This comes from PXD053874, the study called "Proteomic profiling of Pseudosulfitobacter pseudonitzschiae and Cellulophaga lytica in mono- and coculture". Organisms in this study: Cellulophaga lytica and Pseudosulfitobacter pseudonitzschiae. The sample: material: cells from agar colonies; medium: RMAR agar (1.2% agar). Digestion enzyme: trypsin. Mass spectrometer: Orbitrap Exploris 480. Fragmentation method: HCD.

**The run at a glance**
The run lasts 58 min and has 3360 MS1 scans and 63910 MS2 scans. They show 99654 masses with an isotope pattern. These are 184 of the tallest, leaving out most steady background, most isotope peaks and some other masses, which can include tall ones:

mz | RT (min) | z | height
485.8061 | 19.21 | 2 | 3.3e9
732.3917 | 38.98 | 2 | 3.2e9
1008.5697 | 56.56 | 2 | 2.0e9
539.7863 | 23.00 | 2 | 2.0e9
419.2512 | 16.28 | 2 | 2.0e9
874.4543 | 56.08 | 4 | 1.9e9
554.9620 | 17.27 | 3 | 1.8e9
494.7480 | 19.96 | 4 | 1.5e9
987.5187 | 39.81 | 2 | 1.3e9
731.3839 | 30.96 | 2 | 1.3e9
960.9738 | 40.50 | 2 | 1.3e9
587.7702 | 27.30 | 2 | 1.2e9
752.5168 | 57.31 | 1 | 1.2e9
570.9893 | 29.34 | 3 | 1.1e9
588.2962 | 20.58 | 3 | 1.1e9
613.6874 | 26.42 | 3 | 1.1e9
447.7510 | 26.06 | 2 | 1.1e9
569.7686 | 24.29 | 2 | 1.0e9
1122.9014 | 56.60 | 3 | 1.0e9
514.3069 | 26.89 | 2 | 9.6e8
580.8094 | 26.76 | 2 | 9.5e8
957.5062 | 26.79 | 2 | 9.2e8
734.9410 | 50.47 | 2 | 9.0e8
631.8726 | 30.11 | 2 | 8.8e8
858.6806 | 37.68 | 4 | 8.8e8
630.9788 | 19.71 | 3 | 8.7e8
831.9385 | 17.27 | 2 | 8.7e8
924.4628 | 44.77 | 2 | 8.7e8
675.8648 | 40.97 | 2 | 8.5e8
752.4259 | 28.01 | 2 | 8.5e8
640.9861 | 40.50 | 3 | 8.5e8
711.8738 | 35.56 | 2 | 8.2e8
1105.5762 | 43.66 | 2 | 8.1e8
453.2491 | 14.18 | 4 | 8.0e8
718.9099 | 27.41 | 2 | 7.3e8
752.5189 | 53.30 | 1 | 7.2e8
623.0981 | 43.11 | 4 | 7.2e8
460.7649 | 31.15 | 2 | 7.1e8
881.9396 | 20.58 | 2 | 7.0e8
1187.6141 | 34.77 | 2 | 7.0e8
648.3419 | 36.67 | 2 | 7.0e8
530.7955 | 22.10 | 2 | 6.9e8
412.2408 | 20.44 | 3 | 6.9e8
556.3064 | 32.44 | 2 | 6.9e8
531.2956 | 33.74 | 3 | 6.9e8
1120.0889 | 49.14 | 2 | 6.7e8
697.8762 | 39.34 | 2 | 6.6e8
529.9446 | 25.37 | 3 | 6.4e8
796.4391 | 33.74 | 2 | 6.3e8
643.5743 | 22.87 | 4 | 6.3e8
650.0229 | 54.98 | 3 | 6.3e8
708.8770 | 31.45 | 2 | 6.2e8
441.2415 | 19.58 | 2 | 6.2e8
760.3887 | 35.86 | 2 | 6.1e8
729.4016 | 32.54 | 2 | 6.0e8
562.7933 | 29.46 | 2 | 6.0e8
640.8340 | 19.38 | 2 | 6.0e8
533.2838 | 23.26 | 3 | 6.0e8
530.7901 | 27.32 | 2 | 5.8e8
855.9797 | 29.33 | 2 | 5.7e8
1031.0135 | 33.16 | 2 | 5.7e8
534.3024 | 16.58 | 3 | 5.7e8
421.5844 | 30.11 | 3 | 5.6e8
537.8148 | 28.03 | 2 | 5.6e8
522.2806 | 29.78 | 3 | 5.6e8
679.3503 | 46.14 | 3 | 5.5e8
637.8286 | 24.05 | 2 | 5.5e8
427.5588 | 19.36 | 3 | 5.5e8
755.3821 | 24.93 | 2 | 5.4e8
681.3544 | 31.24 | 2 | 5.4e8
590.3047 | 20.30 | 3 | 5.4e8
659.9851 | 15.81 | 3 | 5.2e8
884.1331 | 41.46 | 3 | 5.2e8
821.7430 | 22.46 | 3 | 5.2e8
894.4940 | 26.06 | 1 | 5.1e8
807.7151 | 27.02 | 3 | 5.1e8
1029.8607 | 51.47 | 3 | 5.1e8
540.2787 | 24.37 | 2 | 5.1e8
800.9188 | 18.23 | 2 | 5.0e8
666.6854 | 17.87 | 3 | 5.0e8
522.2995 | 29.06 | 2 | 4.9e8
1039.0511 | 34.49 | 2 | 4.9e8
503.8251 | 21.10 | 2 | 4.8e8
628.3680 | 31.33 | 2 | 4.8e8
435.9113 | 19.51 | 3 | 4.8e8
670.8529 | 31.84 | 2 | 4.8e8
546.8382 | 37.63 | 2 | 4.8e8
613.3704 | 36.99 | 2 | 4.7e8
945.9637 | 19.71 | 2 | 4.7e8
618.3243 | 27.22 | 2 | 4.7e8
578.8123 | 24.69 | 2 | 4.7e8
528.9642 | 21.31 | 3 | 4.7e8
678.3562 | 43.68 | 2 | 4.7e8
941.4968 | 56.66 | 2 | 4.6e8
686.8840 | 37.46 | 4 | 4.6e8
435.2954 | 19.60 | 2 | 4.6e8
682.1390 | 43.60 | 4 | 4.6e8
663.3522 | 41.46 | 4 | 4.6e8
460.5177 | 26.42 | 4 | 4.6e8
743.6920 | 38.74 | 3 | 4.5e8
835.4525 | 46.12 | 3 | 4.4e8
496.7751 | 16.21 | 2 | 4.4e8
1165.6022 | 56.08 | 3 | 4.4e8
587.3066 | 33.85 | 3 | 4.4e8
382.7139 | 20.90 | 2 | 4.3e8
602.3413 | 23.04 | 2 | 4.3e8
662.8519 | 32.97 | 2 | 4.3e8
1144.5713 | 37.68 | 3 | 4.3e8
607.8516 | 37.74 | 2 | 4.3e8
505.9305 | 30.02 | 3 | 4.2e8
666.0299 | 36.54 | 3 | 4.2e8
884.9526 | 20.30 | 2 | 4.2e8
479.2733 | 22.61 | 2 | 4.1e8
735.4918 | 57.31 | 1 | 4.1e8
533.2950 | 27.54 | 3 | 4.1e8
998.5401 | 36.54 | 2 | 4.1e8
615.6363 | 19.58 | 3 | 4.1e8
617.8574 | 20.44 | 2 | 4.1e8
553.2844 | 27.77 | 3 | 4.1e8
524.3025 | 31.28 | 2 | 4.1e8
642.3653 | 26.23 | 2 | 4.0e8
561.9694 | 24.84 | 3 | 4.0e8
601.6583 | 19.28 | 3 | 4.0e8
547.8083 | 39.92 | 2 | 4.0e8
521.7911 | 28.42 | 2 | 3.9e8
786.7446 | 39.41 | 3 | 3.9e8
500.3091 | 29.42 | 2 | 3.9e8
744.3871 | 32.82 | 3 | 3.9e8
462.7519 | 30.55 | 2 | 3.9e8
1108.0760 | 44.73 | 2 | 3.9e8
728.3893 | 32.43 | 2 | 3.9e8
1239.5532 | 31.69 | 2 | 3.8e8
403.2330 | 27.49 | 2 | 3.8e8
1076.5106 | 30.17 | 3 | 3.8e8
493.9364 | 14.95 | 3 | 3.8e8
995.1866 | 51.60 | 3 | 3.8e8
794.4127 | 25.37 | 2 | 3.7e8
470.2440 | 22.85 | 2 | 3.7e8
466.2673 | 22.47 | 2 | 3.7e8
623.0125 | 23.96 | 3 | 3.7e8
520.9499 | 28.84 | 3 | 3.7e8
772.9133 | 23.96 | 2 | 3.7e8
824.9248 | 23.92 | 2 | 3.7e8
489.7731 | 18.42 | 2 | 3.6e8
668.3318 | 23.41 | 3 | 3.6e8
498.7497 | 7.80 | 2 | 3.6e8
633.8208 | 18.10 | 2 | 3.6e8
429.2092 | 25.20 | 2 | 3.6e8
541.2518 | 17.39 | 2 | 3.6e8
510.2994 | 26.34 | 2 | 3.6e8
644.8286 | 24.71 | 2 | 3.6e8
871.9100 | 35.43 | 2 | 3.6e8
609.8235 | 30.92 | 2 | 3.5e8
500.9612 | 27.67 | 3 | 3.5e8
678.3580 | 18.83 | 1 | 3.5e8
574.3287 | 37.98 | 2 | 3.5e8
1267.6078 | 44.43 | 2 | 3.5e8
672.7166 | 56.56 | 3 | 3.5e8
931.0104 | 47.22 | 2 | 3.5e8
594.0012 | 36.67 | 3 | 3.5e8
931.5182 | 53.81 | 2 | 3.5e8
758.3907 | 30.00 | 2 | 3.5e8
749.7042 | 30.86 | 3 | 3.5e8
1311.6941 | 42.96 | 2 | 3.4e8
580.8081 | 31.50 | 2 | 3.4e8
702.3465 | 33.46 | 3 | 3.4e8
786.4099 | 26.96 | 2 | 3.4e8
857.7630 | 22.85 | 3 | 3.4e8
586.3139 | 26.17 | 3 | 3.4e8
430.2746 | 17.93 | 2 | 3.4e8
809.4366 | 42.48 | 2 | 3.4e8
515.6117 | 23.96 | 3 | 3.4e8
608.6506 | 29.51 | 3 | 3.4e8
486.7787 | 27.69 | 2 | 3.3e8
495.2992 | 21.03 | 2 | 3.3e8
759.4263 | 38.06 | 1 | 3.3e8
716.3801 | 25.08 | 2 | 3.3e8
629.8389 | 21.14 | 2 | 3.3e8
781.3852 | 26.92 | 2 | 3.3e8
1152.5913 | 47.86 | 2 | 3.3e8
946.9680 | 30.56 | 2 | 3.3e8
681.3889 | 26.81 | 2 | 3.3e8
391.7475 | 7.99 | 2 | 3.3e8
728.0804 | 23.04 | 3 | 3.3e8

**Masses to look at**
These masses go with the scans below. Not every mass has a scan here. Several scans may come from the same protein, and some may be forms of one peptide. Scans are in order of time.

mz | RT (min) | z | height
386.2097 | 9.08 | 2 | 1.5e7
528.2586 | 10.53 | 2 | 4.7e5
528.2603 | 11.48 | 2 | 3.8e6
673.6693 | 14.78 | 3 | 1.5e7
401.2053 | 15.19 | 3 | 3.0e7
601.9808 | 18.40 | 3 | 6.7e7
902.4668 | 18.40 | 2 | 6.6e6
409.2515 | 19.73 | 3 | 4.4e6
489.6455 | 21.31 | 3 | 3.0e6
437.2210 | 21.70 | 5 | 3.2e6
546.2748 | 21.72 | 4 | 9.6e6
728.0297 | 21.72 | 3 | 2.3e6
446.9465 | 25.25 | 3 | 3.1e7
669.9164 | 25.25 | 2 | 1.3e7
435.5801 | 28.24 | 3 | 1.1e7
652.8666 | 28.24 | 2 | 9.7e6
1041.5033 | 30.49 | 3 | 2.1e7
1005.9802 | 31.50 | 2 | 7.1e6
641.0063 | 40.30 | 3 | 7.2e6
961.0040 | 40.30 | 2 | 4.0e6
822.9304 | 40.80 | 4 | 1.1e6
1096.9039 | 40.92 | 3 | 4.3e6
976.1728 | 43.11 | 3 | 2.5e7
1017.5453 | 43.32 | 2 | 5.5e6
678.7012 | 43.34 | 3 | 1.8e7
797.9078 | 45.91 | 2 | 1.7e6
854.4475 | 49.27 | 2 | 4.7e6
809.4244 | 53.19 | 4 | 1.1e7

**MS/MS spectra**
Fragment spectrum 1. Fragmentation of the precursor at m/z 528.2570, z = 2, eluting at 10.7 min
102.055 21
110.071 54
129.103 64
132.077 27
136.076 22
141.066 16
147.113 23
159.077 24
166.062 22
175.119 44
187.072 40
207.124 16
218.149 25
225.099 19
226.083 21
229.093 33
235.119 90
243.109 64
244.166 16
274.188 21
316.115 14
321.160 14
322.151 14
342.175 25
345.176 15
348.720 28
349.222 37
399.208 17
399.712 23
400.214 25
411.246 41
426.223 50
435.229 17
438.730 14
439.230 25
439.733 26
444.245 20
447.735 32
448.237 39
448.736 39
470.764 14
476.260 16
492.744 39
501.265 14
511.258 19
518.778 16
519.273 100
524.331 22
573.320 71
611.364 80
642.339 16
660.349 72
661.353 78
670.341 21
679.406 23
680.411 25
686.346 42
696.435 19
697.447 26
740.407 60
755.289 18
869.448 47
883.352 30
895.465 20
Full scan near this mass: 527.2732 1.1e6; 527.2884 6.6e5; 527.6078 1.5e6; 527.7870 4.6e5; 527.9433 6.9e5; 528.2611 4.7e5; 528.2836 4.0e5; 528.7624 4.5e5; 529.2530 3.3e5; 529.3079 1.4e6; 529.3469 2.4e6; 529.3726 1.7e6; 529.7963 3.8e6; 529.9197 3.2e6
Putative peptide: ADEESLHVR (strong, 90%)
From: Biotin carboxylase (Celly_1266, F0RGR5)
Ion assignments:
ion	m/z
y1 +R	175.12
y2 +V	274.19
y3 +H	411.25
y4 +L	524.33
y5 +S	611.36
y6 +E	740.41
y7 +E	869.45
y7++	435.23
y8++ +D	492.74
b2 +AD	187.07
b3 +E	316.12
y7-H2O++	426.22
a2	159.08
imm E	102.06
imm H	110.07
Looks chimeric with: NQVKTDPHSPGMIR [z=3] - b2 243.11, b3 342.18, y5 573.32, y6 660.35, b6 686.35

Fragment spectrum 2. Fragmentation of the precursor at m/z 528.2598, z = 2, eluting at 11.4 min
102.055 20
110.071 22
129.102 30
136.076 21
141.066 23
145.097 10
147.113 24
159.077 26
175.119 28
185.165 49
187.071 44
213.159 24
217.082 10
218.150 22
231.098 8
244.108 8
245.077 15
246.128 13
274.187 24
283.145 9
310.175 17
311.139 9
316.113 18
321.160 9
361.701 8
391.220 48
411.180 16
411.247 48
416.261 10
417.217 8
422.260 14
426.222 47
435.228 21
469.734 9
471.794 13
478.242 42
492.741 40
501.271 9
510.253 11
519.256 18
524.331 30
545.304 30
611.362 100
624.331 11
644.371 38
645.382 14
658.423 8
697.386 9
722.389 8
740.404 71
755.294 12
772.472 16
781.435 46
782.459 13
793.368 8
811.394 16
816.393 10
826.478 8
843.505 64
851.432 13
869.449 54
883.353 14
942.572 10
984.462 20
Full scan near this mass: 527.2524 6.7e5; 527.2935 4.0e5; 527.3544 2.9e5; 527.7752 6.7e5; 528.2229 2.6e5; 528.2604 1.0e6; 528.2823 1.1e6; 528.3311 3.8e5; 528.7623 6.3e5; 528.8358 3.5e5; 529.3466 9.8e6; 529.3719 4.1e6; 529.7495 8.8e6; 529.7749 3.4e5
The same precursor as scan 1. The peaks in common include that scan's y2, y3, y4, y5, y6, y7, y7++ and y8++.
Putative peptide: ADEESLHVR (very strong, 99%)
From: Biotin carboxylase (Celly_1266, F0RGR5)
Ion assignments:
ion	m/z
y1 +R	175.12
y2 +V	274.19
y3 +H	411.25
y4 +L	524.33
y5 +S	611.36
y6 +E	740.40
y7 +E	869.45
y7++	435.23
y8++ +D	492.74
b2 +AD	187.07
b3 +E	316.11
y6-H2O	722.39
y6-H2O++	361.70
y7-H2O	851.43
y7-H2O++	426.22
a2	159.08
p-H2O++	519.26
int. ES	217.08
int. DE	245.08
imm E	102.06
imm H	110.07
Looks chimeric with: IVANGVNKLK [z=2] - y1 147.11, b2 213.16, y6 658.42, y7 772.47, y8 843.51, y9 942.57

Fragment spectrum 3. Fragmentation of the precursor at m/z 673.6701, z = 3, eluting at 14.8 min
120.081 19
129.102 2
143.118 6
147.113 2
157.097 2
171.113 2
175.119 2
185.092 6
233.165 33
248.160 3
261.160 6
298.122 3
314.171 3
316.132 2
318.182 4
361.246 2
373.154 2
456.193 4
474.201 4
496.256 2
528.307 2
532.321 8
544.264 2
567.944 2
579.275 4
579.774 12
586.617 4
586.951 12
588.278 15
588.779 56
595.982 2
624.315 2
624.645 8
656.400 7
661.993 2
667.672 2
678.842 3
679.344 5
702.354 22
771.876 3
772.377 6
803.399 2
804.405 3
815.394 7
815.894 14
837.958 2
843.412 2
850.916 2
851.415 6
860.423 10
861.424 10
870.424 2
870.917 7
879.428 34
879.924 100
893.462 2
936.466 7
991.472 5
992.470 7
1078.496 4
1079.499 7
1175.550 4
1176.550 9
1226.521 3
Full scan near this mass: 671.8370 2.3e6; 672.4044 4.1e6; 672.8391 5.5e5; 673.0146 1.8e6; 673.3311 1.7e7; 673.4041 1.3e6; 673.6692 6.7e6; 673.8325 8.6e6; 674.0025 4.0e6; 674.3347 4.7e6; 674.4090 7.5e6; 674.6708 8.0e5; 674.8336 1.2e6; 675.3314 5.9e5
Putative peptide: FIGASGEHIDRMGDKASAR via the M+1 peak (very strong, 99%)
From: Biotin carboxylase (Celly_1266, F0RGR5)
Ion assignments:
ion	m/z
y1 +R	175.12
y5	532.32
y9++	496.26
y12++ +HID	678.84
y14++ +GE	771.88
y15++ +S	815.39
y16++ +A	850.92
y17++ +G	879.43
y17+++	586.62
y18+++ +I	624.32
b2 +FI	261.16
b3 +G	318.18
b16++	843.41
y17-H2O++	870.42
y17-NH3++	870.92
a2	233.17
imm F	120.08
y17+++ isotope	586.95
y18+++ isotope	624.65
y12++ isotope	679.34
y14++ isotope	772.38
y15++ isotope	815.89
y16++ isotope	851.42
y17++ isotope	879.92

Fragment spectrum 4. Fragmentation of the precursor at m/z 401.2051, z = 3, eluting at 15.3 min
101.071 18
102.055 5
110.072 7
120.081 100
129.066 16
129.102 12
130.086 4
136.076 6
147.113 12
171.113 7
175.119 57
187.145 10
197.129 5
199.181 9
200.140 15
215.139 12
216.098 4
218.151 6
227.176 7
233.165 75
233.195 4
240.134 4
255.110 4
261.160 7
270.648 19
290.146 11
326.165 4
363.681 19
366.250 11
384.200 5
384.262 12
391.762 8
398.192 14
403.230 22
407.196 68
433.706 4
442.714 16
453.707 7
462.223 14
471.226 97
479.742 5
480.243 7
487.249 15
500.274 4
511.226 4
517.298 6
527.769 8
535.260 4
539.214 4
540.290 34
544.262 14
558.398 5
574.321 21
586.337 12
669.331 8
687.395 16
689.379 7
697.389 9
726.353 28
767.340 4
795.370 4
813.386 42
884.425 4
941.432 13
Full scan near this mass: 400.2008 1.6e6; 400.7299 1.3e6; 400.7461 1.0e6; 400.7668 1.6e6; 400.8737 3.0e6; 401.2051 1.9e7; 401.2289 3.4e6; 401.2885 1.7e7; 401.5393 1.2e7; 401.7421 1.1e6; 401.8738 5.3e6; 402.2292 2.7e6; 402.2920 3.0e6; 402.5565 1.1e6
Putative peptide: FIGASGEHIDR (very strong, 99%)
From: Biotin carboxylase (Celly_1266, F0RGR5)
Ion assignments:
ion	m/z
y1 +R	175.12
y2 +D	290.15
y3 +I	403.23
y4 +H	540.29
y4++	270.65
y5 +E	669.33
y6 +G	726.35
y6++	363.68
y7 +S	813.39
y7++	407.20
y8 +A	884.43
y8++	442.71
y9++ +G	471.23
y10++ +I	527.77
b2 +FI	261.16
y5-H2O++	326.17
y7-H2O	795.37
y7-H2O++	398.19
y8-H2O++	433.71
y9-H2O++	462.22
a2	233.17
int. GA-CO	101.07
int. GA	129.07
int. IG	171.11
int. GAS	216.10
imm E	102.06
imm H	110.07
imm F	120.08

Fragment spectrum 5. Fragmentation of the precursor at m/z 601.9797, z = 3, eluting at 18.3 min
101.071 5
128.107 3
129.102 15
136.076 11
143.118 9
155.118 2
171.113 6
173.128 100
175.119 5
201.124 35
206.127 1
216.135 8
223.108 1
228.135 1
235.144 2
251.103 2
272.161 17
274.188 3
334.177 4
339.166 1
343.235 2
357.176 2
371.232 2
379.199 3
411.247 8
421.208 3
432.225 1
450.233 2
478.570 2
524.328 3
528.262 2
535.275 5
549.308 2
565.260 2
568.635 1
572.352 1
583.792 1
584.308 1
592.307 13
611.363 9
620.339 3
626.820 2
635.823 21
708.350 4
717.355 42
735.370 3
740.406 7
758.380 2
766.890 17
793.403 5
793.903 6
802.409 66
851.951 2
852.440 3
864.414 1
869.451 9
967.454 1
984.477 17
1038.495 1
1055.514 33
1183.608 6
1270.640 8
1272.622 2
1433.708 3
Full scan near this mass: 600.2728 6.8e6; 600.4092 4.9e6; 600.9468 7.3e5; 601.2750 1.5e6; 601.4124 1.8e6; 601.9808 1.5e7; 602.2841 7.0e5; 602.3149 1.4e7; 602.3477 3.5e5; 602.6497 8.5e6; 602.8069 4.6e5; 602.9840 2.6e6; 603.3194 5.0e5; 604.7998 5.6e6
Relative to scan 2, this peptide measures about 748.41 Da heavier. Shared peaks include that scan's y1, y2, y3, y4, y5, y6 and y7.
Putative peptide: TVAVYSKADEESLHVR (very strong, 99%)
From: Biotin carboxylase (Celly_1266, F0RGR5)
Ion assignments:
ion	m/z
y1 +R	175.12
y2 +V	274.19
y3 +H	411.25
y3++	206.13
y4 +L	524.33
y5 +S	611.36
y6 +E	740.41
y7 +E	869.45
y8 +D	984.48
y9 +A	1055.51
y9++	528.26
y10 +K	1183.61
y10++	592.31
y11 +S	1270.64
y11++	635.82
y12 +Y	1433.71
y12++	717.36
y13++ +V	766.89
y14++ +A	802.41
y14+++	535.28
y15++ +V	851.95
b2 +TV	201.12
b3 +A	272.16
b4 +V	371.23
y8-NH3	967.45
y9-NH3	1038.50
y10-NH3++	583.79
y11-H2O++	626.82
y12-H2O++	708.35
y13-NH3++	758.38
y14-H2O++	793.40
y14-NH3++	793.90
a2	173.13
a4	343.24
int. VA-CO	143.12
int. VA	171.11
int. SK	216.14
int. YS-CO	223.11
int. YS	251.10
int. AVY	334.18
int. YSK	379.20
int. AVYS	421.21
int. YSKA	450.23
imm Y	136.08

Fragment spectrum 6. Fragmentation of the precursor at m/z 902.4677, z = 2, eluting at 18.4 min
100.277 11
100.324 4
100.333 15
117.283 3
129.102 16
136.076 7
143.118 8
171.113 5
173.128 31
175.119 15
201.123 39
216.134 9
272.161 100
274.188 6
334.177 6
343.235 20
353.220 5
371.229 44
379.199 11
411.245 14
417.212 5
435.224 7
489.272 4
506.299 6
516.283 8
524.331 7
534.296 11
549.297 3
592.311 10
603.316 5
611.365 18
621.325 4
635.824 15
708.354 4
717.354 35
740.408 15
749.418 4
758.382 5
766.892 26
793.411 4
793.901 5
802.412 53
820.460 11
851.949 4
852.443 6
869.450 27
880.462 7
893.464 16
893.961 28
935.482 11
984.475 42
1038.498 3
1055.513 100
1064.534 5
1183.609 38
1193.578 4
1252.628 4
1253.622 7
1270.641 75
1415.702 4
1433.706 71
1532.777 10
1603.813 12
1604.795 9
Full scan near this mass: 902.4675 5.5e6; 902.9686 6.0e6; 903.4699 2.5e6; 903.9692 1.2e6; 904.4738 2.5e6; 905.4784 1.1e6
The same neutral mass as scan 5, in a different charge state and at about the same time. Recurring here: scan 5's y10++, y11, y11++, y12, y12++, y13++, y14++ and y15++.
Putative peptide: TVAVYSKADEESLHVR (very strong, 99%)
From: Biotin carboxylase (Celly_1266, F0RGR5)
Ion assignments:
ion	m/z
y1 +R	175.12
y2 +V	274.19
y3 +H	411.25
y4 +L	524.33
y5 +S	611.37
y6 +E	740.41
y7 +E	869.45
y8 +D	984.48
y9 +A	1055.51
y10 +K	1183.61
y10++	592.31
y11 +S	1270.64
y11++	635.82
y12 +Y	1433.71
y12++	717.35
y13 +V	1532.78
y13++	766.89
y14 +A	1603.81
y14++	802.41
y15++ +V	851.95
b2 +TV	201.12
b3 +A	272.16
b4 +V	371.23
b5 +Y	534.30
b6 +S	621.33
b7 +K	749.42
b8 +A	820.46
b9 +D	935.48
b10 +E	1064.53
b11 +E	1193.58
y9-NH3	1038.50
y11-H2O	1252.63
y11-NH3	1253.62
y12-H2O	1415.70
y12-H2O++	708.35
y13-NH3++	758.38
y14-H2O++	793.41
y14-NH3++	793.90
b4-H2O	353.22
b5-H2O	516.28
b6-H2O	603.32
a2	173.13
a4	343.24
a5	506.30
p-H2O++	893.46
p-NH3++	893.96
int. VA-CO	143.12
int. VA	171.11
int. SK	216.13
int. AVY	334.18
int. YSK	379.20
imm Y	136.08
y15++ isotope	852.44

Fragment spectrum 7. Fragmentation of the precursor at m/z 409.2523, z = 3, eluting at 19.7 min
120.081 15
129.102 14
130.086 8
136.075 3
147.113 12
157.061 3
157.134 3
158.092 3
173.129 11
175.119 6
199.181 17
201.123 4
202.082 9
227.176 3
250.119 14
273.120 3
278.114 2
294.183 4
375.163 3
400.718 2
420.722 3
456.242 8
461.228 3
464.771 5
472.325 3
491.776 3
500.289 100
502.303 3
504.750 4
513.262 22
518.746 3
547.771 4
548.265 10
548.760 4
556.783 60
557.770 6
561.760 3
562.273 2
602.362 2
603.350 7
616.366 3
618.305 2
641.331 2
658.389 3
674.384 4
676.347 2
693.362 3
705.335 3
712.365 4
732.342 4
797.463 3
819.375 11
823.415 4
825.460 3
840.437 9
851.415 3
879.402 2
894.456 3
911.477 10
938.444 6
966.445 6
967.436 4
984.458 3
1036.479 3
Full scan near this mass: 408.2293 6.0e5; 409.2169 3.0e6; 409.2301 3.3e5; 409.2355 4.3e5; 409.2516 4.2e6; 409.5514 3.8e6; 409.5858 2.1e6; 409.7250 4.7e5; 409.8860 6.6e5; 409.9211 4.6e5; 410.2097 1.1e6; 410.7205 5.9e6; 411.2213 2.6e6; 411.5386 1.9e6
Putative peptide: LIANRGEIALR (very strong, 98%)
From: Biotin carboxylase (Celly_1266, F0RGR5)
Ion assignments:
ion	m/z
y1 +R	175.12
y4 +IAL	472.33
y6 +GE	658.39
y8++ +NR	464.77
y9++ +A	500.29
b2 +LI	227.18
y1-NH3	158.09
y7-NH3	797.46
y9-NH3++	491.78
a2	199.18

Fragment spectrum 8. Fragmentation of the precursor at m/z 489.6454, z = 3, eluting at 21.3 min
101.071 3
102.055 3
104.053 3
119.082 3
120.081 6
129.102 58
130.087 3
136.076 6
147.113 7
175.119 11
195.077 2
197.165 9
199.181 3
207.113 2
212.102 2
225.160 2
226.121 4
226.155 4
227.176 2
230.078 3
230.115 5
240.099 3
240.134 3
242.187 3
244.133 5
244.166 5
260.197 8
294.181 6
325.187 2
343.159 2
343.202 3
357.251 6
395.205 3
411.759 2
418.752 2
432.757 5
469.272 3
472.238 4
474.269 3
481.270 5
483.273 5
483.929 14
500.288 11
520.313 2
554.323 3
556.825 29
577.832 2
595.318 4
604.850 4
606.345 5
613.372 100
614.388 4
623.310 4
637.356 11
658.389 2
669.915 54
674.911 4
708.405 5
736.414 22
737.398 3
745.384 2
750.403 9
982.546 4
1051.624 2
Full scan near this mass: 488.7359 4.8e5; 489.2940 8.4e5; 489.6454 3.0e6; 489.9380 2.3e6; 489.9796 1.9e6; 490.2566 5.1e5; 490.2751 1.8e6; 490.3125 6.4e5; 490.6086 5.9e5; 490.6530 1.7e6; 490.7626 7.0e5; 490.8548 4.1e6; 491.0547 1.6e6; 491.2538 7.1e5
Relative to scan 7, this peptide measures about 241.18 Da heavier. The peaks in common include scan 7's y1, y6 and y9++.
Putative peptide: KILIANRGEIALR (strong, 85%); else KILIANRGEIAIR (very weak, 15%)
From: Biotin carboxylase (Celly_1266, F0RGR5)
Ion assignments, taking the likeliest candidate:
ion	m/z
y1 +R	175.12
y6	658.39
y9++ +ANR	500.29
y11++ +LI	613.37
y12++ +I	669.92
b2 +KI	242.19
y9-NH3	982.55
b2-NH3	225.16
int. IL-CO	199.18
int. IL	227.18
imm E	102.06

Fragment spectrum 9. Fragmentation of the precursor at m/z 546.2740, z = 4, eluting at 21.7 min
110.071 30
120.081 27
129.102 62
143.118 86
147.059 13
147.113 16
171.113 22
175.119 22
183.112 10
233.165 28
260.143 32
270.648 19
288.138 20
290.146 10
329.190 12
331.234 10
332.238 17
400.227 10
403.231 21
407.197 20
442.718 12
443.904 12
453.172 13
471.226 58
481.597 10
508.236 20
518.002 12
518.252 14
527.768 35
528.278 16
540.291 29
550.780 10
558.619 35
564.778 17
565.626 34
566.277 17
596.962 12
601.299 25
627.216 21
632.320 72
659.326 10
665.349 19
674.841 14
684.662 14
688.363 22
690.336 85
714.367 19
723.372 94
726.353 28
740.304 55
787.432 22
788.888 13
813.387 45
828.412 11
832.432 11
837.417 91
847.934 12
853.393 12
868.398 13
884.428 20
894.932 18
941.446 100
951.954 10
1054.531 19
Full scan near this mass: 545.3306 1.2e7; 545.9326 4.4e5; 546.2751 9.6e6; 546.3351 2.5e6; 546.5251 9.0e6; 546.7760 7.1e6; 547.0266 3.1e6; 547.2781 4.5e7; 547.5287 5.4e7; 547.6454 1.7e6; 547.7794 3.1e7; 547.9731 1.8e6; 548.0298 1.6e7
Compared with scan 4, this peptide measures about 980.47 Da heavier. The peaks in common include that scan's y4++, y6, y7, y7++, y8, y8++, y9++ and y10++.
Putative peptide: IC[+71.0371]AEHDIKFIGASGEHIDR (strong, 90%)
From: Biotin carboxylase (Celly_1266, F0RGR5)
Ion assignments:
ion	m/z
y1 +R	175.12
y2 +D	290.15
y3 +I	403.23
y4 +H	540.29
y4++	270.65
y6 +GE	726.35
y7 +S	813.39
y7++	407.20
y8 +A	884.43
y8++	442.72
y9 +G	941.45
y9++	471.23
y10 +I	1054.53
y10++	527.77
y11++ +F	601.30
y12++ +K	665.35
y12+++	443.90
y13+++ +I	481.60
y15++ +HD	847.93
y15+++	565.63
y17+++ +AE	632.32
y18+++ +C[+71.0371]	690.34
y18++++	518.00
b2 +IC[+71.0371]	288.14
b6	740.30
b7 +I	853.39
b9++ +KF	564.78
a2	260.14
int. IG-CO	143.12
int. IG	171.11
int. AEHD	453.17
imm H	110.07
imm F	120.08
y18++++ isotope	518.25

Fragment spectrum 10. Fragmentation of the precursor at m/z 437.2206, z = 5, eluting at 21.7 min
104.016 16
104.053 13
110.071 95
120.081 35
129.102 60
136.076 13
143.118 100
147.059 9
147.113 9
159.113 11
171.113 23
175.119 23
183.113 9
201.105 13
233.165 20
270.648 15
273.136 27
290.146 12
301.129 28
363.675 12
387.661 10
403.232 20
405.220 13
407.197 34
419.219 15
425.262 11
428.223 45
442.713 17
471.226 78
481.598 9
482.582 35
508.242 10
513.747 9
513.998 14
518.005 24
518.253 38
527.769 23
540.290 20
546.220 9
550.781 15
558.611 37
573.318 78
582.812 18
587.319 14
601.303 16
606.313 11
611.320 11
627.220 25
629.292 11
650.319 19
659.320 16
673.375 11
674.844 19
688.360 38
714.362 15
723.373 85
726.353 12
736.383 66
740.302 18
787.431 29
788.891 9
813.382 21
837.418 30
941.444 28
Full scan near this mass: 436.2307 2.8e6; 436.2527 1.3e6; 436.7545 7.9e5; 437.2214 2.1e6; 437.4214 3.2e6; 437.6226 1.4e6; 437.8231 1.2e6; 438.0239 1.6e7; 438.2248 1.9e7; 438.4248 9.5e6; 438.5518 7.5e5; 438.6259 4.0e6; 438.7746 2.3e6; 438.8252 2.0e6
The same neutral mass as scan 9, in a different charge state and at about the same time. The peaks in common include scan 9's y7, y7++, y8++, y9, y9++, y10++, y11++ and y13+++.
Putative peptide: IC[+71.0371]AEHDIKFIGASGEHIDR (strong, 90%)
From: Biotin carboxylase (Celly_1266, F0RGR5)
Ion assignments:
ion	m/z
y1 +R	175.12
y2 +D	290.15
y3 +I	403.23
y4 +H	540.29
y4++	270.65
y6 +GE	726.35
y7 +S	813.38
y7++	407.20
y8++ +A	442.71
y9 +G	941.44
y9++	471.23
y10++ +I	527.77
y11++ +F	601.30
y13+++ +IK	481.60
b6	740.30
imm H	110.07
imm F	120.08

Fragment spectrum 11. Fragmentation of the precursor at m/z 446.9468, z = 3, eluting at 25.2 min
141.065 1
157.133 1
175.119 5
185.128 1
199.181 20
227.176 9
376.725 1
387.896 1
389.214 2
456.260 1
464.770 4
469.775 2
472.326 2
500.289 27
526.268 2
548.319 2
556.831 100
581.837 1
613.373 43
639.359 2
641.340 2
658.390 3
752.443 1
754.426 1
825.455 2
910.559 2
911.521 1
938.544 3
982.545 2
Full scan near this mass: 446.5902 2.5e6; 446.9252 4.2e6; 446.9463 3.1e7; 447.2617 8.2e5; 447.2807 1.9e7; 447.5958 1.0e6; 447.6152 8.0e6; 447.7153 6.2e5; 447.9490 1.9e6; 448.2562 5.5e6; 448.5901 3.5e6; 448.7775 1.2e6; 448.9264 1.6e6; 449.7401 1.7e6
Relative to scan 7, this peptide measures about 113.08 Da heavier. Recurring here: that scan's b2, y1, y4, y6, y8++ and y9++.
Putative peptide: ILIANRGEIALR (strong, 85%); else ILIANRGEIAIR (very weak, 15%)
From: Biotin carboxylase (Celly_1266, F0RGR5)
Ion assignments, taking the likeliest candidate:
ion	m/z
y1 +R	175.12
y4 +IAL	472.33
y6 +GE	658.39
y8++ +NR	464.77
y9++ +A	500.29
y10++ +I	556.83
y11++ +L	613.37
b2 +IL	227.18
y8-NH3++	456.26
y9-NH3	982.55
y10-NH3++	548.32
a2	199.18
int. IA-CO	157.13
int. IA	185.13
Looks chimeric with: GTQLSVLLHGQGK [z=3] - y4 389.21, y6 639.36, y7 752.44, y9 938.54

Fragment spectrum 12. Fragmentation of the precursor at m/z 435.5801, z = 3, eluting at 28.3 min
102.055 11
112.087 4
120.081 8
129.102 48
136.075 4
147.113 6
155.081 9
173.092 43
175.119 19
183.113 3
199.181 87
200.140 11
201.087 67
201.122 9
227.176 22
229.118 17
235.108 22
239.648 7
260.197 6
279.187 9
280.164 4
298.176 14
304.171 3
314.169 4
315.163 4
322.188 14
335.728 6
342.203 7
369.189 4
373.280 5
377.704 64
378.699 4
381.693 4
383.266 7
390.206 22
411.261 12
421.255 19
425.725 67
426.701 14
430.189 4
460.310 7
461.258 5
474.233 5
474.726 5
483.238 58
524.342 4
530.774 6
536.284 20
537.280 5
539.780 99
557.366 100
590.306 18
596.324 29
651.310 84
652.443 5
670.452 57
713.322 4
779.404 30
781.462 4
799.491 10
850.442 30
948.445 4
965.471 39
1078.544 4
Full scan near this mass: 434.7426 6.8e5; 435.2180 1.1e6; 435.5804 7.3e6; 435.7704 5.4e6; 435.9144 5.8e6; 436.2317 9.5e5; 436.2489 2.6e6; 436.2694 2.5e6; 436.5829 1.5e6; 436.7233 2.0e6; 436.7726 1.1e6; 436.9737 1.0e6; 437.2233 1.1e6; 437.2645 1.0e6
Putative peptide: IILDAKDDVFR (very strong, 99%)
From: Plasmid pRiA4b Orf3-like domain-containing protein (Celly_0090, F0RFW5)
Ion assignments:
ion	m/z
y1 +R	175.12
y2 +F	322.19
y3 +V	421.26
y4 +D	536.28
y5 +D	651.31
y6 +K	779.40
y6++	390.21
y7 +A	850.44
y7++	425.73
y8 +D	965.47
y8++	483.24
y9 +L	1078.54
y9++	539.78
y10++ +I	596.32
b2 +II	227.18
y6-NH3++	381.69
y8-NH3	948.45
y8-H2O++	474.23
y8-NH3++	474.73
y9-H2O++	530.77
a2	199.18
int. AK	200.14
int. LD-CO	201.12
int. LD	229.12
int. ILD	342.20
imm R-NH3	112.09
imm F	120.08

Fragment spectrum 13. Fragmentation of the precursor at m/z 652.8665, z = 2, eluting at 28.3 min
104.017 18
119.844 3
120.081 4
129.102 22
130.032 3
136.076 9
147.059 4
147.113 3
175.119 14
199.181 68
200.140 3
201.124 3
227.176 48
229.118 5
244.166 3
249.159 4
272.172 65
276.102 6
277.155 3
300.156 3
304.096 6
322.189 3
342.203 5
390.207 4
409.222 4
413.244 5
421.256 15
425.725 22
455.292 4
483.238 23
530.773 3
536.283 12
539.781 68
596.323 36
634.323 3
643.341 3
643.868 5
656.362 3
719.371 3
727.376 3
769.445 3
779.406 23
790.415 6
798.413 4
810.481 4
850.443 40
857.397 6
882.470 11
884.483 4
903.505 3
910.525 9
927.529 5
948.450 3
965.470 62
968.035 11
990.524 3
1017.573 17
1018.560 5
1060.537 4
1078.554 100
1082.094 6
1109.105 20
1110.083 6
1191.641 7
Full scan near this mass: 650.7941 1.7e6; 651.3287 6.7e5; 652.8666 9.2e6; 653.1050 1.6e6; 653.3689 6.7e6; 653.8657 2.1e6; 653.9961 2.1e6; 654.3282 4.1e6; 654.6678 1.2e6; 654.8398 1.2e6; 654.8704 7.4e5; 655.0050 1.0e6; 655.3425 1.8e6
Same neutral mass as scan 12, at another charge and at about the same time. Shared peaks include scan 12's y6++, y7, y7++, y8, y8++, y9, y9++ and y10++.
Putative peptide: IILDAKDDVFR (very strong, 99%)
From: Plasmid pRiA4b Orf3-like domain-containing protein (Celly_0090, F0RFW5)
Ion assignments:
ion	m/z
y1 +R	175.12
y2 +F	322.19
y3 +V	421.26
y4 +D	536.28
y6 +KD	779.41
y6++	390.21
y7 +A	850.44
y7++	425.73
y8 +D	965.47
y8++	483.24
y9 +L	1078.55
y9++	539.78
y10 +I	1191.64
y10++	596.32
b2 +II	227.18
b4 +LD	455.29
b7 +AKD	769.45
y8-NH3	948.45
y9-H2O	1060.54
y9-H2O++	530.77
a2	199.18
int. AK	200.14
int. LD-CO	201.12
int. LD	229.12
int. LDA	300.16
int. ILD	342.20
imm F	120.08

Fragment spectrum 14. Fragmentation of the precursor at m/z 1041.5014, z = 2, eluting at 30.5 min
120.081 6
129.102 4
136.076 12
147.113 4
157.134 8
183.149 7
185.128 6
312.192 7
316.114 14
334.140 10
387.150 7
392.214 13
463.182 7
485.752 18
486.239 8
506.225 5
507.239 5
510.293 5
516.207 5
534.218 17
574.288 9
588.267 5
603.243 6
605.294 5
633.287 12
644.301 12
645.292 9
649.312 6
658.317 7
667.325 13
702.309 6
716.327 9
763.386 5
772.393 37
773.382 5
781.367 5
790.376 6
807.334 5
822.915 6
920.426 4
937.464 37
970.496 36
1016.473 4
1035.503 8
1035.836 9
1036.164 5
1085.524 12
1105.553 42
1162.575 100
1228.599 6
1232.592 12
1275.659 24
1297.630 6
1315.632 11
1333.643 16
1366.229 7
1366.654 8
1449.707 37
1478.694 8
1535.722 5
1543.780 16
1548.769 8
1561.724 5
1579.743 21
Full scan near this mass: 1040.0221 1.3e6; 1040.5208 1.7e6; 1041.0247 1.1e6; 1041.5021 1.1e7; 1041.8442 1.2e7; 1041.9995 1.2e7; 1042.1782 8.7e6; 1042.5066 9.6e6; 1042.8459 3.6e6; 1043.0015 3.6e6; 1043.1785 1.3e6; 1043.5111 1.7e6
Putative peptide: FADEAVC[+71.0371]IGPAPSNESYLK (strong, 90%)
From: Biotin carboxylase (Celly_1266, F0RGR5)
Ion assignments:
ion	m/z
y1 +K	147.11
y4 +SYL	510.29
y8	937.46
y10 +PA	1105.55
y11 +G	1162.58
y12 +I	1275.66
y13 +C[+71.0371]	1449.71
y14 +V	1548.77
b3 +FAD	334.14
b4 +E	463.18
b5 +A	534.22
b6 +V	633.29
b7 +C[+71.0371]	807.33
b8 +I	920.43
y1-H2O	129.10
b5-H2O	516.21
a5	506.23
a6	605.29
int. ADE	316.11
int. ADEA	387.15
imm F	120.08
imm Y	136.08
Looks chimeric with: ALTGWVERGEESYTPITFDPTKHDTGSK [z=3] - b2 185.13, y4 392.21, y5 507.24, y6 644.30, y7 772.39, y9 970.50, y10 1085.52, b11 1228.60, y11 1232.59, b12 1315.63, y12 1333.64, b13 1478.69, y14 1543.78, b14 1579.74

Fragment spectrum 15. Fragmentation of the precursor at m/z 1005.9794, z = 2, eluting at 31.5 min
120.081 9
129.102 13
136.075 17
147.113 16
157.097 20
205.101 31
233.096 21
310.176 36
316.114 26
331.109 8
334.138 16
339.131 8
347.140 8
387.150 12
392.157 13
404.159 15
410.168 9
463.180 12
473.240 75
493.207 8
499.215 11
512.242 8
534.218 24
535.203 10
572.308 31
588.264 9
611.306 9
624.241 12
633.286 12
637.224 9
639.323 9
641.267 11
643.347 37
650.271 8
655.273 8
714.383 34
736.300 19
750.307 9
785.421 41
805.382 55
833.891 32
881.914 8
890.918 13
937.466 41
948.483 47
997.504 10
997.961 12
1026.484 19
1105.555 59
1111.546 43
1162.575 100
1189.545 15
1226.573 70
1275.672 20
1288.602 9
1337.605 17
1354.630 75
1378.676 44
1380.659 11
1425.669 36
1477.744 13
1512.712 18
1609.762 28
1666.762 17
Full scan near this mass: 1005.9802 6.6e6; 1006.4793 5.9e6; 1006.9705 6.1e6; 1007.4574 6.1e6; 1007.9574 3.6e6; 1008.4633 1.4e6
Relative to scan 14, this peptide measures about 71.04 Da lighter. The peaks in common include scan 14's b4, b5, b6, y1, y8, y10, y11 and y12. Moved by the same mass: that scan's b7 to 736.30, y13 to 1378.68, y14 to 1477.74.
Putative peptide: FADEAVCIGPAPSNESYLK (strong, 90%)
From: Biotin carboxylase (Celly_1266, F0RGR5)
Ion assignments:
ion	m/z
y1 +K	147.11
y5	639.32
y8 +PSN	937.47
y10 +PA	1105.56
y11 +G	1162.58
y12 +I	1275.67
y13 +C	1378.68
y14 +V	1477.74
b3 +FAD	334.14
b4 +E	463.18
b5 +A	534.22
b6 +V	633.29
b7 +C	736.30
y1-H2O	129.10
b14-H2O	1354.63
int. ADE	316.11
int. ADEA	387.15
imm F	120.08
imm Y	136.08

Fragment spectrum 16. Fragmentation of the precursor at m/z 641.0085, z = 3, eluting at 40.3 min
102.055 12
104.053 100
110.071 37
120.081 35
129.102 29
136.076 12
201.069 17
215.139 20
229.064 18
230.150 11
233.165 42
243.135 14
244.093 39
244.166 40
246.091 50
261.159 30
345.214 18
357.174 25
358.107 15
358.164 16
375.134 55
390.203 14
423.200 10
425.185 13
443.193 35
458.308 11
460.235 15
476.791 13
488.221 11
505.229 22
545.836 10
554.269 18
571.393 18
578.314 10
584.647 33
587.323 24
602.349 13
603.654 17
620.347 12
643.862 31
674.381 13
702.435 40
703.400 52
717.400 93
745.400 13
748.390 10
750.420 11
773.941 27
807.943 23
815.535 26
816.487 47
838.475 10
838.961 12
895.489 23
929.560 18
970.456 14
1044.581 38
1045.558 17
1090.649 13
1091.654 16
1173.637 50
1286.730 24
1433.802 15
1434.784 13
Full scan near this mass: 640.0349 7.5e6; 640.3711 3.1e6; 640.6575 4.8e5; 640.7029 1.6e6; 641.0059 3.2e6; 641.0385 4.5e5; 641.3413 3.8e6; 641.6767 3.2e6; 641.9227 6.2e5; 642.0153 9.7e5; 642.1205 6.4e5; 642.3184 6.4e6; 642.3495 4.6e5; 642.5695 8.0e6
Putative peptide: MNEIFLEDILTEKTPK (very strong, 99%)
From: Plasmid pRiA4b Orf3-like domain-containing protein (Celly_0090, F0RFW5)
Ion assignments:
ion	m/z
y2 +PK	244.17
y3 +T	345.21
y5 +EK	602.35
y6 +T	703.40
y7 +L	816.49
y8 +I	929.56
y9 +D	1044.58
y10 +E	1173.64
y10++	587.32
y11 +L	1286.73
y11++	643.86
y12 +F	1433.80
y12++	717.40
y13++ +I	773.94
y14++ +E	838.48
y15++ +N	895.49
b2 +MN	246.09
b3 +E	375.13
b4 +I	488.22
y1-H2O	129.10
y10-H2O++	578.31
b2-NH3	229.06
b3-NH3	358.11
int. LT	215.14
int. KT	230.15
int. IF-CO	233.17
int. EI	243.14
int. NE	244.09
int. IF	261.16
int. LED	358.16
int. EIF	390.20
int. FLED	505.23
imm E	102.06
imm M	104.05
imm F	120.08

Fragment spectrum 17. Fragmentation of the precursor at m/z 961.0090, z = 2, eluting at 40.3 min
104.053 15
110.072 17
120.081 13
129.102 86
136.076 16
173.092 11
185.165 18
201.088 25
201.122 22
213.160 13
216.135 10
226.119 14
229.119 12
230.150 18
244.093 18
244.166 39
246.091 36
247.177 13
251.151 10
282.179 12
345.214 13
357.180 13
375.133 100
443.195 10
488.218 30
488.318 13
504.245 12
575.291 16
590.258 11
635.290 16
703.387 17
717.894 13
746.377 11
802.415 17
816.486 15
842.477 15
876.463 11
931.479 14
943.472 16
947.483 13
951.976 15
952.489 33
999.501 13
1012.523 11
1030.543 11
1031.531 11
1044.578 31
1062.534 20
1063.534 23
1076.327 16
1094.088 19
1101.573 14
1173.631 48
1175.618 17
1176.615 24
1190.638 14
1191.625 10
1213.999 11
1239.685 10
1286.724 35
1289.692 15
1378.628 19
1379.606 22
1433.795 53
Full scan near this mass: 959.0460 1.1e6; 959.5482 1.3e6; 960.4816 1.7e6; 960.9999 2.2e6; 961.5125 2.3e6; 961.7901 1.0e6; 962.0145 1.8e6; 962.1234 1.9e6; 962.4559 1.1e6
The same neutral mass as scan 16, at another charge and at about the same time. The peaks in common include that scan's b3, b4, y2, y3, y7, y10, y11 and y12.
Putative peptide: MNEIFLEDILTEKTPK (very strong, 99%)
From: Plasmid pRiA4b Orf3-like domain-containing protein (Celly_0090, F0RFW5)
Ion assignments:
ion	m/z
y2 +PK	244.17
y3 +T	345.21
y7	816.49
y10 +EDI	1173.63
y11 +L	1286.72
y12 +F	1433.80
b2 +MN	246.09
b3 +E	375.13
b4 +I	488.22
b5 +F	635.29
y1-H2O	129.10
p-NH3++	952.49
int. NEI	357.18
int. NEIF	504.25
imm M	104.05
imm F	120.08

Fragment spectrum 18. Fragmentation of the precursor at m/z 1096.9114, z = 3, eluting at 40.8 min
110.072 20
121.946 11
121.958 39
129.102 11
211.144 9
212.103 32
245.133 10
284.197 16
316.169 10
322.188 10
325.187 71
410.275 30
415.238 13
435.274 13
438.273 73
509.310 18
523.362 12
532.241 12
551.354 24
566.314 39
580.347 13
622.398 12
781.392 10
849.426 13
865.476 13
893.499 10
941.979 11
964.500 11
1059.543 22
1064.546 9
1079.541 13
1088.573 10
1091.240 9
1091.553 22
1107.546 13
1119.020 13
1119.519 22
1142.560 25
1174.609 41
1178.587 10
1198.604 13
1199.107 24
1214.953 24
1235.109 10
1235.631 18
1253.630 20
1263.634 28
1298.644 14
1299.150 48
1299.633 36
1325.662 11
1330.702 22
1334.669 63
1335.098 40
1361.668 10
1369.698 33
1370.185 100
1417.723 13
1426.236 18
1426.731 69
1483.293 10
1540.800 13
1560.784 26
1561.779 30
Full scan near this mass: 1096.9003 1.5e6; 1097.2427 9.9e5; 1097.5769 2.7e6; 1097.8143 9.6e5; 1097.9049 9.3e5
Putative peptide: IPNIIAAAEITNADAIHPGYGFLSENSKFSK (strong, 90%)
From: Biotin carboxylase (Celly_1266, F0RGR5)
Ion assignments:
ion	m/z
y4	509.31
y14	1560.78
y15++ +H	849.43
y20++	1091.55
y22++ +IT	1198.60
y24++ +AE	1298.64
y26++ +AA	1369.70
y27++ +I	1426.24
b2 +IP	211.14
b3 +N	325.19
b4 +I	438.27
b5 +I	551.35
b6 +A	622.40
b9 +AAE	893.50
y1-H2O	129.10
y25-NH3++	1325.66
y27-NH3++	1417.72
a4	410.28
a5	523.36
p-NH3+++	1091.24
int. AIH	322.19
int. PNIIAA	580.35
imm H	110.07
y22++ isotope	1199.11
y14 isotope	1561.78

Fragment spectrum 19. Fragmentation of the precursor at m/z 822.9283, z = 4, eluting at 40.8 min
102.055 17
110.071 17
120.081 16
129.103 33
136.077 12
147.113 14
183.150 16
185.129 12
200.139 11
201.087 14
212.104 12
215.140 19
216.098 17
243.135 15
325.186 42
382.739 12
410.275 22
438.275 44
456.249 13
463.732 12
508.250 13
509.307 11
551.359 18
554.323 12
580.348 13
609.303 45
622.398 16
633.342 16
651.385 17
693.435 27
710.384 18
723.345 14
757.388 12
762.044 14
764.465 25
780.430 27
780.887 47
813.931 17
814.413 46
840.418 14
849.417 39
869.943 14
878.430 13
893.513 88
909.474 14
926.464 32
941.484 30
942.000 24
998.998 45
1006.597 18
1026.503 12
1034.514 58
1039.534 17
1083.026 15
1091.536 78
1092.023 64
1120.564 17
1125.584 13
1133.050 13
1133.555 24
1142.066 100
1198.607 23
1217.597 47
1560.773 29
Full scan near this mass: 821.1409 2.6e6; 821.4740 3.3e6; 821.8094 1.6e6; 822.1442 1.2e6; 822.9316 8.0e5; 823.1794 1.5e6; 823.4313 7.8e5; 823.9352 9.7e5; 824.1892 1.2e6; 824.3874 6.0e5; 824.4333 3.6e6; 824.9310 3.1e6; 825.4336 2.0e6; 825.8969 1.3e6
Same neutral mass as scan 18, in a different charge state and at about the same time. The peaks in common include that scan's b5, b6, b9, y4, y14, y15++, y20++ and y22++.
Putative peptide: IPNIIAAAEITNADAIHPGYGFLSENSKFSK (very strong, 98%)
From: Biotin carboxylase (Celly_1266, F0RGR5)
Ion assignments:
ion	m/z
y1 +K	147.11
y4 +KFS	509.31
y6 +NS	710.38
y8 +SE	926.46
y8++	463.73
y9 +L	1039.53
y14	1560.77
y14++	780.89
y15++ +H	849.42
y17++ +AI	941.48
y18++ +D	999.00
y19++ +A	1034.51
y20++ +N	1091.54
y21++ +T	1142.07
y22++ +I	1198.61
b3 +IPN	325.19
b4 +I	438.28
b5 +I	551.36
b6 +A	622.40
b7 +A	693.44
b8 +A	764.47
b9 +E	893.51
b10 +I	1006.60
b19++	942.00
b22++ +YGF	1125.58
y1-H2O	129.10
y13-H2O++	723.35
y15-H2O++	840.42
y20-NH3++	1083.03
y21-H2O++	1133.05
y21-NH3++	1133.56
a2	183.15
a4	410.28
int. IA	185.13
int. AE	201.09
int. PN	212.10
int. IT	215.14
int. TN	216.10
int. EI	243.14
int. PNIIAA	580.35
imm E	102.06
imm H	110.07
imm F	120.08
imm Y	136.08

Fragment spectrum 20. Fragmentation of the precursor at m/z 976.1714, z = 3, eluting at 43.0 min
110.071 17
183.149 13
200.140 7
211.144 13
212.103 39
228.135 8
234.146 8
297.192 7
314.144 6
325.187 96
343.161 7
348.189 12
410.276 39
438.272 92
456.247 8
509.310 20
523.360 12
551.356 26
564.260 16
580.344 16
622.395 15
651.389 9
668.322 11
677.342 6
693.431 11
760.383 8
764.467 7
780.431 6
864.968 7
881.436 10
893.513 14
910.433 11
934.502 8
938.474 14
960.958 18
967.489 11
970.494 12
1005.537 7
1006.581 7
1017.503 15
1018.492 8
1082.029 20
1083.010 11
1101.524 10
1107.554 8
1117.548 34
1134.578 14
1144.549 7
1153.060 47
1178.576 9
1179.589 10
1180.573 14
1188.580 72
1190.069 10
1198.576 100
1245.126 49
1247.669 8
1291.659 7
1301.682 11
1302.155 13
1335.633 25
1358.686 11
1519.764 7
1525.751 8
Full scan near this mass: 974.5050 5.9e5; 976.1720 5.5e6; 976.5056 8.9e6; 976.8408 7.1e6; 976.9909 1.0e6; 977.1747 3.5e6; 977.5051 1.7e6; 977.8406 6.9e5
Relative to scan 19, this peptide measures about 362.19 Da lighter. Recurring here: scan 19's b3, b4, b5, b6, b7, b8 and b9. Moved by the same mass, divided by the ion's charge: scan 19's y6 to 348.19 (y3 here), y8 to 564.26 (y5 here), y9 to 677.34 (y6 here), y14 to 1198.58 (y11 here), y15++ to 668.32 (y12++ here).
Putative peptide: IPNIIAAAEITNADAIHPGYGFLSENSK (very strong, 99%)
From: Biotin carboxylase (Celly_1266, F0RGR5)
Ion assignments:
ion	m/z
y2 +SK	234.15
y3 +N	348.19
y5 +SE	564.26
y6 +L	677.34
y8 +GF	881.44
y10 +GY	1101.52
y11 +P	1198.58
y12 +H	1335.63
y12++	668.32
y14 +AI	1519.76
y14++	760.38
y17++ +NAD	910.43
y18++ +T	960.96
y19++ +I	1017.50
y20++ +E	1082.03
y21++ +A	1117.55
y22++ +A	1153.06
y23++ +A	1188.58
y24++ +I	1245.13
y26++ +NI	1358.69
y27+++ +P	938.47
b2 +IP	211.14
b3 +N	325.19
b4 +I	438.27
b5 +I	551.36
b6 +A	622.40
b7 +A	693.43
b8 +A	764.47
b9 +E	893.51
b17++	864.97
y11-H2O	1180.57
y22-NH3++	1144.55
a2	183.15
a3	297.19
a4	410.28
a5	523.36
p-NH3+++	970.49
int. NI-CO	200.14
int. PN	212.10
int. NI	228.14
int. AAAE	343.16
int. PNIIA	509.31
int. PNIIAA	580.34
imm H	110.07
Looks chimeric with: QNAIDYIEAGDIGAAVGFK [z=2] - b3 314.14, y10 934.50, y11 1005.54, b9 1018.49, y12 1134.58, y13 1247.67, y15 1525.75

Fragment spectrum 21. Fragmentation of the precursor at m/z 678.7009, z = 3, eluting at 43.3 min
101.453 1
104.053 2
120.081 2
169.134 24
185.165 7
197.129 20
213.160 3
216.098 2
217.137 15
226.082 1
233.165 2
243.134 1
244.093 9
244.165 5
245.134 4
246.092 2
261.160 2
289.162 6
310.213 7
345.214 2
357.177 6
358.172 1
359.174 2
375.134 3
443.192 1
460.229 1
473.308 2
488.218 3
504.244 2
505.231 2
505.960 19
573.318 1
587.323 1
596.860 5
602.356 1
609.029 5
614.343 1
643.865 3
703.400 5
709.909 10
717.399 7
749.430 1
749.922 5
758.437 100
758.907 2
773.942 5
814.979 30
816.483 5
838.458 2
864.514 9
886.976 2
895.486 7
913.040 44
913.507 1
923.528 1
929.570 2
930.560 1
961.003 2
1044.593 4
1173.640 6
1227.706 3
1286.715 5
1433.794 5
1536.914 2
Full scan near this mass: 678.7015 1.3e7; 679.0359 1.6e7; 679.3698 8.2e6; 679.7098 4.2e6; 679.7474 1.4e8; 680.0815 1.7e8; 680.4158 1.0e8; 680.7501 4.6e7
Relative to scan 16, this peptide measures about 113.08 Da heavier. Shared peaks include scan 16's y10++, y11, y11++, y12, y12++, y13++, y14++ and y15++. Shifted by that mass: that scan's b2 to 359.17 (b3 here), b3 to 488.22 (b4 here).
Putative peptide: LMNEIFLEDILTEKTPK (very strong, 99%)
From: Plasmid pRiA4b Orf3-like domain-containing protein (Celly_0090, F0RFW5)
Ion assignments:
ion	m/z
y2 +PK	244.17
y3 +T	345.21
y4 +K	473.31
y5 +E	602.36
y6 +T	703.40
y7 +L	816.48
y8 +I	929.57
y9 +D	1044.59
y10 +E	1173.64
y10++	587.32
y11 +L	1286.72
y11++	643.87
y12 +F	1433.79
y12++	717.40
y13++ +I	773.94
y14++ +E	838.46
y15++ +N	895.49
y16++ +M	961.00
b2 +LM	245.13
b3 +N	359.17
b4 +E	488.22
a2	217.14
int. NEI	357.18
int. MNE	375.13
int. NEIF	504.24
int. FLED	505.23
imm M	104.05
imm F	120.08

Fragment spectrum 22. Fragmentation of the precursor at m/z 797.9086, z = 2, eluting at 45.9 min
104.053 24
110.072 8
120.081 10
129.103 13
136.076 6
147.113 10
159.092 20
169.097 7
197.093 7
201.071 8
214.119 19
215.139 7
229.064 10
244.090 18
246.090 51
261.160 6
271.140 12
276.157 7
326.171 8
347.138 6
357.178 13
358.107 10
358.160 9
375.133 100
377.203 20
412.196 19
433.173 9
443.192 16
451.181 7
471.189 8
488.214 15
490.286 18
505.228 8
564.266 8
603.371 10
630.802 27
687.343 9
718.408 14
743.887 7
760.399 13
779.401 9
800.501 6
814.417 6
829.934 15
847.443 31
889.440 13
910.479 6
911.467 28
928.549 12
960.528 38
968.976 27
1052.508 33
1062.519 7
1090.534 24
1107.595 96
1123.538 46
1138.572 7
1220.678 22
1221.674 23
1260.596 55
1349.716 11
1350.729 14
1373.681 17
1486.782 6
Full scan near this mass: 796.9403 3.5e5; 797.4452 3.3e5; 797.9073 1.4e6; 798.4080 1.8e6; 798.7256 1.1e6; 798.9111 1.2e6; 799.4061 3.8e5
Relative to scan 17, the neutral mass is about 326.20 Da lighter. Shared peaks include scan 17's b2, b3 and b4. Moved by the same mass: scan 17's y7 to 490.29 (y4 here), y10 to 847.44 (y7 here), y11 to 960.53 (y8 here), y12 to 1107.60 (y9 here).
Putative peptide: MNEIFLEDILTEK (very strong, 99%)
From: Plasmid pRiA4b Orf3-like domain-containing protein (Celly_0090, F0RFW5)
Ion assignments:
ion	m/z
y1 +K	147.11
y2 +E	276.16
y3 +T	377.20
y4 +L	490.29
y5 +I	603.37
y6 +D	718.41
y7 +E	847.44
y8 +L	960.53
y9 +F	1107.60
y10 +I	1220.68
y11 +E	1349.72
b2 +MN	246.09
b3 +E	375.13
b4 +I	488.21
y1-H2O	129.10
b2-NH3	229.06
b3-NH3	358.11
b4-NH3	471.19
a3	347.14
int. LT	215.14
int. IF	261.16
int. NEI	357.18
int. LED	358.16
int. FLED	505.23
imm M	104.05
imm F	120.08
y10 isotope	1221.67
y11 isotope	1350.73

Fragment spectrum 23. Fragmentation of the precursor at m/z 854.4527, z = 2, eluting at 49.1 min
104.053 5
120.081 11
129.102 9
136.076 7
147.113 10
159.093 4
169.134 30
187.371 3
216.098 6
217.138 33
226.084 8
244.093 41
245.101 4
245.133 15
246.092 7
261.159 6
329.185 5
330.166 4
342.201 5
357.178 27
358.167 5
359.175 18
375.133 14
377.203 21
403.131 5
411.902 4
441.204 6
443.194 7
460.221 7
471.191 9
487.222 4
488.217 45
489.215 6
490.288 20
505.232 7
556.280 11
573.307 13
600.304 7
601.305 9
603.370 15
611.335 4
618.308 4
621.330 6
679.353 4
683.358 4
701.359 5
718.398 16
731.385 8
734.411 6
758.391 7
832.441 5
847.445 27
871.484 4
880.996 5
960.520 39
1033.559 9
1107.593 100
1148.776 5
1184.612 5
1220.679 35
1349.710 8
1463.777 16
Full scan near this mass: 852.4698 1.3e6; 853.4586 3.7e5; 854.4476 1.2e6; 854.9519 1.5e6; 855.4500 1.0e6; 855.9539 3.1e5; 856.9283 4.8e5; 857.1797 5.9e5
Compared with scan 22, the neutral mass is about 113.09 Da heavier. Shared peaks include scan 22's y4, y5, y6, y7, y8, y9, y10 and y11. Shifted by that mass: scan 22's b2 to 359.18 (b3 here), b3 to 488.22 (b4 here), b4 to 601.31 (b5 here).
Putative peptide: LMNEIFLEDILTEK (very strong, 99%)
From: Plasmid pRiA4b Orf3-like domain-containing protein (Celly_0090, F0RFW5)
Ion assignments:
ion	m/z
y1 +K	147.11
y3 +TE	377.20
y4 +L	490.29
y5 +I	603.37
y6 +D	718.40
y7 +E	847.45
y8 +L	960.52
y9 +F	1107.59
y10 +I	1220.68
y11 +E	1349.71
y12 +N	1463.78
b2 +LM	245.13
b3 +N	359.18
b4 +E	488.22
b5 +I	601.31
y1-H2O	129.10
b4-NH3	471.19
a2	217.14
a4	460.22
a5	573.31
int. NE-CO	216.10
int. NE-H2O	226.08
int. NE	244.09
int. MN	246.09
int. IF	261.16
int. DIL	342.20
int. NEI	357.18
int. MNE	375.13
int. FLED	505.23
imm M	104.05
imm F	120.08

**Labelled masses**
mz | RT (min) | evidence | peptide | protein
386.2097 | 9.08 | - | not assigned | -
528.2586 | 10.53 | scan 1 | ADEESLHVR | Biotin carboxylase (F0RGR5)
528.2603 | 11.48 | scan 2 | ADEESLHVR | Biotin carboxylase (F0RGR5)
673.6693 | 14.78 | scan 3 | FIGASGEHIDRMGDKASAR via the M+1 peak | Biotin carboxylase (F0RGR5)
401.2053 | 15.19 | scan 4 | FIGASGEHIDR | Biotin carboxylase (F0RGR5)
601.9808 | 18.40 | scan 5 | TVAVYSKADEESLHVR | Biotin carboxylase (F0RGR5)
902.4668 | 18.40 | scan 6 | TVAVYSKADEESLHVR | Biotin carboxylase (F0RGR5)
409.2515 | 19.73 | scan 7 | LIANRGEIALR | Biotin carboxylase (F0RGR5)
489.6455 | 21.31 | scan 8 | KILIANRGEIALR | Biotin carboxylase (F0RGR5)
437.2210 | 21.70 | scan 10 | IC[+71.0371]AEHDIKFIGASGEHIDR | Biotin carboxylase (F0RGR5)
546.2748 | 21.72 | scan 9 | IC[+71.0371]AEHDIKFIGASGEHIDR | Biotin carboxylase (F0RGR5)
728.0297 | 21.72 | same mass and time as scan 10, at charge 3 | IC[+71.0371]AEHDIKFIGASGEHIDR | Biotin carboxylase (F0RGR5)
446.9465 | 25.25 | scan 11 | ILIANRGEIALR | Biotin carboxylase (F0RGR5)
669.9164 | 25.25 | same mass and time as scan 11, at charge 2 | ILIANRGEIALR | Biotin carboxylase (F0RGR5)
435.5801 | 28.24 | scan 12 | IILDAKDDVFR | Plasmid pRiA4b Orf3-like domain-containing protein (F0RFW5)
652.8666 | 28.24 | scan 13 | IILDAKDDVFR | Plasmid pRiA4b Orf3-like domain-containing protein (F0RFW5)
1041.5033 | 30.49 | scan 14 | FADEAVC[+71.0371]IGPAPSNESYLK | Biotin carboxylase (F0RGR5)
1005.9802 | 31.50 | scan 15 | FADEAVCIGPAPSNESYLK | Biotin carboxylase (F0RGR5)
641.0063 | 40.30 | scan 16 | MNEIFLEDILTEKTPK | Plasmid pRiA4b Orf3-like domain-containing protein (F0RFW5)
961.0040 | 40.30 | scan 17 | MNEIFLEDILTEKTPK | Plasmid pRiA4b Orf3-like domain-containing protein (F0RFW5)
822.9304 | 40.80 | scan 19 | IPNIIAAAEITNADAIHPGYGFLSENSKFSK | Biotin carboxylase (F0RGR5)
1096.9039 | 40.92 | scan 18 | IPNIIAAAEITNADAIHPGYGFLSENSKFSK | Biotin carboxylase (F0RGR5)
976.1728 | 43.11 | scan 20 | IPNIIAAAEITNADAIHPGYGFLSENSK | Biotin carboxylase (F0RGR5)
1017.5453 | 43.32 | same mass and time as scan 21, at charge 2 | LMNEIFLEDILTEKTPK | Plasmid pRiA4b Orf3-like domain-containing protein (F0RFW5)
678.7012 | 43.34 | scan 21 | LMNEIFLEDILTEKTPK | Plasmid pRiA4b Orf3-like domain-containing protein (F0RFW5)
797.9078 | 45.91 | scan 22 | MNEIFLEDILTEK | Plasmid pRiA4b Orf3-like domain-containing protein (F0RFW5)
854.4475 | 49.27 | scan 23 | LMNEIFLEDILTEK | Plasmid pRiA4b Orf3-like domain-containing protein (F0RFW5)
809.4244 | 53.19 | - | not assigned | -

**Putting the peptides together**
- Scans 1, 2, 3, 4, 5, 6, 7, 8, 9, 10, 11, 14, 15, 18, 19 and 20: 11 peptides of Biotin carboxylase (Celly_1266, F0RGR5). These scans cover residues 4-16 and 28-120 of its 451 residues.
- Scans 12, 13, 16, 17, 21, 22 and 23: 5 peptides of Plasmid pRiA4b Orf3-like domain-containing protein (Celly_0090, F0RFW5). These scans cover residues 7-17 and 75-91 of its 170 residues.